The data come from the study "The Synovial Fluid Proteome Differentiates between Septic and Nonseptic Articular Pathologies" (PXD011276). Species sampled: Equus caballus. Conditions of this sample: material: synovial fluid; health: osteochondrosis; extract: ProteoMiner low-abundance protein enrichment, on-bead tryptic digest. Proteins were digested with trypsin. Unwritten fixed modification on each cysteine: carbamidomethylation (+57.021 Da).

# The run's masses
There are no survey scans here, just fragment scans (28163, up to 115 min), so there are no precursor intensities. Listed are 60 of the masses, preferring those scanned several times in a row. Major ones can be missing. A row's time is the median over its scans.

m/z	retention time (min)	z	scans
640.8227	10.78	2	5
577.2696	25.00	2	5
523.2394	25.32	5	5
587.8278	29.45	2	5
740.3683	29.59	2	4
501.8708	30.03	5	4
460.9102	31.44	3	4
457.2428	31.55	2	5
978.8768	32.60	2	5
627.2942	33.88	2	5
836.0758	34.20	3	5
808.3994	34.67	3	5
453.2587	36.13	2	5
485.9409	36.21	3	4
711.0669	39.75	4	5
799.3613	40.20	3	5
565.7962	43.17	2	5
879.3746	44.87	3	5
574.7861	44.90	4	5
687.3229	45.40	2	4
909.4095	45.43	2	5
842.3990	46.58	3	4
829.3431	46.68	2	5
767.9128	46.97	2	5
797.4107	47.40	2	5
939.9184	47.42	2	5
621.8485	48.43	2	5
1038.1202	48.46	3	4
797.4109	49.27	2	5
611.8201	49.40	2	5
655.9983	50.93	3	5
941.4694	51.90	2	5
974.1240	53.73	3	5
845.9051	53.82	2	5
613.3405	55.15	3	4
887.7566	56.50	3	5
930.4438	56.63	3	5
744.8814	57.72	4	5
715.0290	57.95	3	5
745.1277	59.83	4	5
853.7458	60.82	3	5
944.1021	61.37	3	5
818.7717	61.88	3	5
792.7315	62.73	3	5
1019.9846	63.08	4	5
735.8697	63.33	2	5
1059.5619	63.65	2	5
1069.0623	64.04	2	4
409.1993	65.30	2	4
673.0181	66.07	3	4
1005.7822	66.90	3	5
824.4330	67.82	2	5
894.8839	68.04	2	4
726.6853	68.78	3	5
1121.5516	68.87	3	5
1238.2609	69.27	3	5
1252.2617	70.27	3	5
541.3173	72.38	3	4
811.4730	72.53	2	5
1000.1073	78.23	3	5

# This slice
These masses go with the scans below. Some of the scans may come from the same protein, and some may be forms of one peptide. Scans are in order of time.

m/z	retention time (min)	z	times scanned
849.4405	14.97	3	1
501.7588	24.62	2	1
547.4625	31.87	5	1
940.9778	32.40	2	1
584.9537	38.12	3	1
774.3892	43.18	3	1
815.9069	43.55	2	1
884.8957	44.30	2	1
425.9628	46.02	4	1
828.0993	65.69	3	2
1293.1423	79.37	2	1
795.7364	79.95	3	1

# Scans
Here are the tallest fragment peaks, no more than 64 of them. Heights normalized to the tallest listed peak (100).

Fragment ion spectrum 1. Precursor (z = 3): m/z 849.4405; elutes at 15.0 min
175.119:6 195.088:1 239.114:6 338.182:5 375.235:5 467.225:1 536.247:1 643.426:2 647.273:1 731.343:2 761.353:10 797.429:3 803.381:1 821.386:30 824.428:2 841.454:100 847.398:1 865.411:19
Fragment annotation: y1 +R at 175.12, y15^2+ at 841.45, b5 at 536.25, b8 +TEV at 865.41, b8-H2O at 847.40
Sequence: MASFVTEVLAHSGRLEKEDLGTR
Confidence: weak, 60%
Source protein: Centromere/kinetochore protein zw10 homolog (ZW10, A0A9L0SEW4), if the peptide is right

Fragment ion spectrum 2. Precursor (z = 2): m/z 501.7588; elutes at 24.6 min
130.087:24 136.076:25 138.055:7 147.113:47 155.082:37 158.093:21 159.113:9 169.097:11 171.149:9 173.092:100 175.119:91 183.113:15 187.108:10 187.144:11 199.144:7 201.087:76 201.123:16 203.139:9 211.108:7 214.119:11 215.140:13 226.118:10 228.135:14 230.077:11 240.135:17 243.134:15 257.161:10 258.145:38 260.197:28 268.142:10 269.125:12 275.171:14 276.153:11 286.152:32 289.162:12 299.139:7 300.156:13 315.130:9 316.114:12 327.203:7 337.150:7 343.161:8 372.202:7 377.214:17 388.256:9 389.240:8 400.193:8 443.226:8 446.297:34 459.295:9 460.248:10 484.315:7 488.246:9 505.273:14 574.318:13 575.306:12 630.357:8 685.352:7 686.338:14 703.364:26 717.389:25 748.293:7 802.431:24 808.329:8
Fragment annotation: y1 +K at 147.11, y2 +E at 276.15, y5 +IAN at 574.32, y6 +E at 703.36, y7 +V at 802.43, b2 +EA at 201.09, b3 +V at 300.16, y1-NH3 at 130.09, y2-H2O at 258.15, y4-H2O at 443.23, y6-H2O at 685.35, y6-NH3 at 686.34, a2 at 173.09, int ANE at 315.13
Sequence: EAVEIANEK
Confidence: very strong, 98%
Source protein: Zinc finger protein basonuclin-1 (BNC1, A0A3Q2HAJ8)

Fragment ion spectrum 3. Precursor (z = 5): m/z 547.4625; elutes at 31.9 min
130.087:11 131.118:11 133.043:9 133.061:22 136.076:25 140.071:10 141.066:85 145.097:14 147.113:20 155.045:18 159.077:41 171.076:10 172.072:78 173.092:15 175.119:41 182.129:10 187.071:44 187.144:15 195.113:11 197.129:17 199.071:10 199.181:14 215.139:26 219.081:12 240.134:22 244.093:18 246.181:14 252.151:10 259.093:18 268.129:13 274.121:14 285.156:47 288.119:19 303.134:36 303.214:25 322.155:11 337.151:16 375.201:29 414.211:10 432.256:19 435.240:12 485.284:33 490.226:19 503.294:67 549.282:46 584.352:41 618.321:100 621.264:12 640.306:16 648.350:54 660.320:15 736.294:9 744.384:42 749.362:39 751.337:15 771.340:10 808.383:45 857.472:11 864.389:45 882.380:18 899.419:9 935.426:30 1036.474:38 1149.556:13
Fragment annotation: y1 +K at 147.11, y2 +R at 303.21, y3 +E at 432.26, y4 +A at 503.29, y4^2+ at 252.15, y5 +D at 618.32, y6 +M at 749.36, y7 +D at 864.39, y8 +A at 935.43, y9 +T at 1036.47, y10 +L at 1149.56, b2 +AD at 187.07, y1-NH3 at 130.09, y4-H2O at 485.28, a2 at 159.08, int TAD at 288.12, int GAER at 414.21
Sequence: ADQGAERPEMKEEILTADMDAERK
Confidence: strong, 90%
Source protein: Complement factor I (CFI, A0A9L0RE17)
Probable co-eluting peptide: GNLCVNLM[+15.9949]R (2+), giving b2 at 172.07, y1 at 175.12, b3 at 285.16, y2 at 322.16, y3 at 435.24, y4 at 549.28, y5 at 648.35, y6 at 808.38

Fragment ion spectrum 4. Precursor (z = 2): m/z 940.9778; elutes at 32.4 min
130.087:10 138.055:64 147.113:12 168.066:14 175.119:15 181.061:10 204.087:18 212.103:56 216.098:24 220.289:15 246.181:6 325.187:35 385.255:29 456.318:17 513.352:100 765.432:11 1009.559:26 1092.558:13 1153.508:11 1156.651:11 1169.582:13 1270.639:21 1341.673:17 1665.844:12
Fragment annotation: y1 +K at 147.11, y4 +PLR at 513.35, y6 +HD at 765.43, y8 +PF at 1009.56, y9 +C at 1169.58, y10 +T at 1270.64, y11 +A at 1341.67, y14 +PNL at 1665.84, b2 +SQ at 216.10, y1-NH3 at 130.09, int PN at 212.10, int PNL at 325.19
Sequence: SQPNLATCPFHDPLRK
Confidence: very strong, 99%
Source protein: Cystatin C (CST3, A0A3Q2I5T2)

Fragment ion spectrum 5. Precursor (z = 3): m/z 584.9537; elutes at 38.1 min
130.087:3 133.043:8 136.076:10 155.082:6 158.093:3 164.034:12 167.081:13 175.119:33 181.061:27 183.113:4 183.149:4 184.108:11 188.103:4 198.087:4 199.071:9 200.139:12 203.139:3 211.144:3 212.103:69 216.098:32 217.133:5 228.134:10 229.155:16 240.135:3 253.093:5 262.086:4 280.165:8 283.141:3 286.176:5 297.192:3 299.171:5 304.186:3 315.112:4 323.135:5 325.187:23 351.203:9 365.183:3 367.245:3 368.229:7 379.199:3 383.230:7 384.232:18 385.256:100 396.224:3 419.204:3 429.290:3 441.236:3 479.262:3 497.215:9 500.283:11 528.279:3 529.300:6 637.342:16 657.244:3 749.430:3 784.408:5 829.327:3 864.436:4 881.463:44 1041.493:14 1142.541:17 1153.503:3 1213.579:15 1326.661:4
Compared with scan 4, the neutral mass is about 128.10 Da lighter. The peaks in common include scan 4's b2. Moved by the same mass: scan 4's y4 to 385.26 (y3 here), y6 to 637.34 (y5 here), y8 to 881.46 (y7 here), y9 to 1041.49 (y8 here), y10 to 1142.54 (y9 here).
Fragment annotation: y1 +R at 175.12, y3 +PL at 385.26, y4 +D at 500.28, y5 +H at 637.34, y6 +F at 784.41, y7 +P at 881.46, y7^2+ at 441.24, y8 +C at 1041.49, y9 +T at 1142.54, y10 +A at 1213.58, y11 +L at 1326.66, b2 +SQ at 216.10, y1-NH3 at 158.09, y3-H2O at 367.25, y3-NH3 at 368.23, y7-NH3 at 864.44, b2-H2O at 198.09, b2-NH3 at 199.07, a2 at 188.10, int PL-CO at 183.15, int PN-CO at 184.11, int NL-CO at 200.14, int PL at 211.14, int PN at 212.10, int NL at 228.13, int HD at 253.09, int TC at 262.09, int LAT at 286.18, int NLA at 299.17, int PNL at 325.19, int PNLA at 396.22, int PFHD at 497.22, immonium C(cam) at 133.04
Sequence: SQPNLATCPFHDPLR
Confidence: very strong, 99%
Source protein: Cystatin C (CST3, A0A3Q2I5T2)

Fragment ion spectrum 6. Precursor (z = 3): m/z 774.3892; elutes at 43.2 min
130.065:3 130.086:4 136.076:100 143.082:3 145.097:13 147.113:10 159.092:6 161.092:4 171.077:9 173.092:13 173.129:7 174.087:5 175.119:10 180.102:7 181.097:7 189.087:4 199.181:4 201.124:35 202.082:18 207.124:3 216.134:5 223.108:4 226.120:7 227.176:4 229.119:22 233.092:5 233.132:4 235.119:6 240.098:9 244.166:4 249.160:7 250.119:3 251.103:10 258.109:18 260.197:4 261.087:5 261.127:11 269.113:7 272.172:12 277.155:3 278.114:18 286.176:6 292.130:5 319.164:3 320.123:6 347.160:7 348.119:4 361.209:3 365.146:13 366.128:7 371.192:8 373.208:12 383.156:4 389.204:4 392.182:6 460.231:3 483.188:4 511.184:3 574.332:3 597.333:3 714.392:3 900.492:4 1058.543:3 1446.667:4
Fragment annotation: no ion series assigned
Sequence: not identified

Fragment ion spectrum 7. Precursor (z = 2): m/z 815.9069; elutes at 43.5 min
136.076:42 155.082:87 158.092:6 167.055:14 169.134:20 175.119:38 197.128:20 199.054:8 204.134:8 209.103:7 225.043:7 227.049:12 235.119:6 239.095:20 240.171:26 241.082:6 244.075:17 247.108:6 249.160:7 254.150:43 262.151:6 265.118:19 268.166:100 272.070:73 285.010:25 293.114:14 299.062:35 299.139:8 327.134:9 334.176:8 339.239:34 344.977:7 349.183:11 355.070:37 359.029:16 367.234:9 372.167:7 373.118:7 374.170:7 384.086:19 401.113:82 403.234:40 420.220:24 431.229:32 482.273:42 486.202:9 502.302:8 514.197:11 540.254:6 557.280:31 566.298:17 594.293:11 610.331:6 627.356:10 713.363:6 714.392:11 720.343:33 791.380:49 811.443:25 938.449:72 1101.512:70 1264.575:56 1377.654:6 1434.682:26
Fragment annotation: y1 +R at 175.12, y2 +S at 262.15, y3 +S at 349.18, y4 +A at 420.22, y5 +H at 557.28, y6 +Y at 720.34, y7 +A at 791.38, y8 +F at 938.45, y9 +Y at 1101.51, y10 +Y at 1264.58, y11 +L at 1377.65, y12 +G at 1434.68, b2 +VP at 197.13, b3 +G at 254.15, b4 +L at 367.23, y1-NH3 at 158.09, y5-NH3 at 540.25, a2 at 169.13, a4 at 339.24, int PGL at 268.17, int GLY at 334.18, int AYH at 372.17, int PGLY at 431.23, int PGLYY at 594.29, immonium Y at 136.08
Sequence: VPGLYYFAYHASSR
Confidence: very strong, 99%
Source protein: Adiponectin A (C1QB, F7BUV8)

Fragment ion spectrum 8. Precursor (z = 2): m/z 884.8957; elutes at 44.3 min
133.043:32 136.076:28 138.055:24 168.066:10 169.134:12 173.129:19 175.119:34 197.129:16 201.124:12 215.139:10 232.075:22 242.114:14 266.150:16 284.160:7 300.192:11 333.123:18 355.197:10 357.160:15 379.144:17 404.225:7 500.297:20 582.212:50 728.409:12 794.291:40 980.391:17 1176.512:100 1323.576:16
Fragment annotation: y1 +R at 175.12, y4 +SCC at 582.21, y6 +PD at 794.29, y8 +SV at 980.39, y10 +PV at 1176.51, y11 +F at 1323.58, b2 +LT at 215.14, b2-H2O at 197.13, b3-H2O at 357.16, int CA at 232.08, int PVS-H2O at 266.15, int PVS at 284.16, int TCA at 333.12, int CAF at 379.14, immonium C(cam) at 133.04
Sequence: LTCAFPVSVPDSCCR
Confidence: very strong, 99%
Source protein: Chordin like 1 (CHRDL1, A0A3Q2HVC3)

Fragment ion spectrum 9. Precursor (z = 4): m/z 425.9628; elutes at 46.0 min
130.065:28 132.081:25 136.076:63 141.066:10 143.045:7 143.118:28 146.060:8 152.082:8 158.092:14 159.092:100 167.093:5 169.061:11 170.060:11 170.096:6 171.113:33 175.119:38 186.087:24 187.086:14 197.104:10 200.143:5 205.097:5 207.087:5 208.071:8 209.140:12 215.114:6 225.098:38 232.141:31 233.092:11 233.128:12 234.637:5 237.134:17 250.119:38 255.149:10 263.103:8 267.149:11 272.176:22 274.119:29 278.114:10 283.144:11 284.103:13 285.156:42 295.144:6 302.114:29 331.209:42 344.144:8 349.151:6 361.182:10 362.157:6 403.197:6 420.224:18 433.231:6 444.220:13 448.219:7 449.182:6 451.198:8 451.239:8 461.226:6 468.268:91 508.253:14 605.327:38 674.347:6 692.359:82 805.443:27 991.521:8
Fragment annotation: y1 +R at 175.12, y2 +G at 232.14, y3 +V at 331.21, y4 +H at 468.27, y4^2+ at 234.64, y5 +H at 605.33, y6 +S at 692.36, y7 +I at 805.44, y8 +W at 991.52, b2 +VA at 171.11, b3 +N at 285.16, b4 +Y at 448.22, y1-NH3 at 158.09, y2-NH3 at 215.11, y4-NH3 at 451.24, y6-H2O at 674.35, b3-H2O at 267.15, a2 at 143.12, a4 at 420.22, int AN at 186.09, int SH-CO at 197.10, int SH-H2O at 207.09, int HV-CO at 209.14, int SH at 225.10, int HV at 237.13, int NY-CO at 250.12, int FD at 263.10, int DW-CO at 274.12, int NY at 278.11, int DW at 302.11, int SHH-H2O at 344.14, int ANY at 349.15, int SHH at 362.16, int FDW at 449.18, int SHHV at 461.23, immonium Y at 136.08, immonium W at 159.09
Sequence: VANYFDWISHHVGR
Confidence: very strong, 99%
Source protein: Complement factor I (CFI, A0A9L0RE17)

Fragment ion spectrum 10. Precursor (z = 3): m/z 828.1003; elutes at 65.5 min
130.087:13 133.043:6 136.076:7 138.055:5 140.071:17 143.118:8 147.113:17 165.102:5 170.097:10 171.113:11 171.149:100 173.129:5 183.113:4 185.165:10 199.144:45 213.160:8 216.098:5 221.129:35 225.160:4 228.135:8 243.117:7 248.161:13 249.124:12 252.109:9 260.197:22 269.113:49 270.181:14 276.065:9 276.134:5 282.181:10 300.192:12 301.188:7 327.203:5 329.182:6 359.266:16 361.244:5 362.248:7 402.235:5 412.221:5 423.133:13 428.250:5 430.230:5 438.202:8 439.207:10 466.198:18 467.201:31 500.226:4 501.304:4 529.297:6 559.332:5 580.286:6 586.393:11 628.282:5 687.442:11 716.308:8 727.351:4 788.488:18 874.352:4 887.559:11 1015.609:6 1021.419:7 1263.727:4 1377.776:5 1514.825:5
Fragment annotation: y1 +K at 147.11, y2 +L at 260.20, y3 +V at 359.27, y6 +GGI at 586.39, y7 +T at 687.44, y8 +T at 788.49, y9 +V at 887.56, y10 +Q at 1015.61, y12 +TF at 1263.73, y13 +N at 1377.78, y14 +H at 1514.83, b2 +VV at 199.14, b3 +T at 300.19, y1-NH3 at 130.09, b3-H2O at 282.18, a2 at 171.15, int GI-CO at 143.12, int GI at 171.11, int IV-CO at 185.17, int IV at 213.16, int NT at 216.10, int TF-CO at 221.13, int QV at 228.14, int TF at 249.12, int HN at 252.11, int GIV at 270.18, int CD at 276.07, int FQ at 276.13, int GGIV at 327.20, int QVT at 329.18, int FCD at 423.13, int QVTT at 430.23, int HNTF at 500.23, immonium C(cam) at 133.04
Sequence: VVTFCDFVHNTFQVTTGGIVLK
Confidence: very strong, 99%
Source protein: Adiponectin A (C1QB, F7BUV8)

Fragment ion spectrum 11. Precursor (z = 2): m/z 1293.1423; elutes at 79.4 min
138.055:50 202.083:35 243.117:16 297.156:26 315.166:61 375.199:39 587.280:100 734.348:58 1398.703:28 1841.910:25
Fragment annotation: y3 +REA at 375.20, y5 +PD at 587.28, y6 +F at 734.35, y12 at 1398.70, b2 +NS at 202.08, b3 +L at 315.17, b3-H2O at 297.16
Sequence: NSLLGMEGANSIFSGFLLFPDREA
Confidence: strong, 90%
Source protein: Adiponectin A (C1QB, F7BUV8)

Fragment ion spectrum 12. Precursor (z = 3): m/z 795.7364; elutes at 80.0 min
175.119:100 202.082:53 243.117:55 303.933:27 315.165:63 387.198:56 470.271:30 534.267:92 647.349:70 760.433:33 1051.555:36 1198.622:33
Relative to scan 11, this peptide measures about 200.08 Da lighter. The peaks in common include that scan's b2 and b3. Moved by the same mass: scan 11's y3 to 175.12 (y1 here), y5 to 387.20 (y3 here), y6 to 534.27 (y4 here), y12 to 1198.62 (y10 here).
Fragment annotation: y1 +R at 175.12, y3 +PD at 387.20, y4 +F at 534.27, y5 +L at 647.35, y6 +L at 760.43, y9 +SGF at 1051.56, y10 +F at 1198.62, b2 +NS at 202.08, b3 +L at 315.17
Sequence: NSLLGMEGANSIFSGFLLFPDR
Confidence: strong, 90%
Source protein: Adiponectin A (C1QB, F7BUV8)

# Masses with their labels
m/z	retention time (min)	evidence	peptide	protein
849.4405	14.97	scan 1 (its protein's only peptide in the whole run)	MASFVTEVLAHSGRLEKEDLGTR (uncertain)	ZW10, if the peptide is right (rests on one peptide)
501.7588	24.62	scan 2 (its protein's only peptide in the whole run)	EAVEIANEK	BNC1 (rests on one peptide)
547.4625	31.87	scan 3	ADQGAERPEMKEEILTADMDAERK	CFI
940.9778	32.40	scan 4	SQPNLATCPFHDPLRK	CST3
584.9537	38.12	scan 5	SQPNLATCPFHDPLR	CST3
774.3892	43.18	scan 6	unknown	-
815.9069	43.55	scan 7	VPGLYYFAYHASSR	C1QB
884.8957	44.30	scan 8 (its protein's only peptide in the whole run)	LTCAFPVSVPDSCCR	CHRDL1 (rests on one peptide)
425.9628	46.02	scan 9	VANYFDWISHHVGR	CFI
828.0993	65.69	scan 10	VVTFCDFVHNTFQVTTGGIVLK	C1QB
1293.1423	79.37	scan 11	NSLLGMEGANSIFSGFLLFPDREA	C1QB
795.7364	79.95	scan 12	NSLLGMEGANSIFSGFLLFPDR	C1QB

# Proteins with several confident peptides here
- Scans 3 and 9: 2 peptides of Complement factor I (CFI, A0A9L0RE17). These scans cover residues 381-404 and 650-663 of its 671 residues.
- Scans 4 and 5: 2 peptides of Cystatin C (CST3, A0A3Q2I5T2). These scans cover residues 101-116 of its 142 residues.
- Scans 7, 10, 11 and 12: 4 peptides of Adiponectin A (C1QB, F7BUV8). These scans cover residues 163-176, 193-214 and 229-252 of its 252 residues.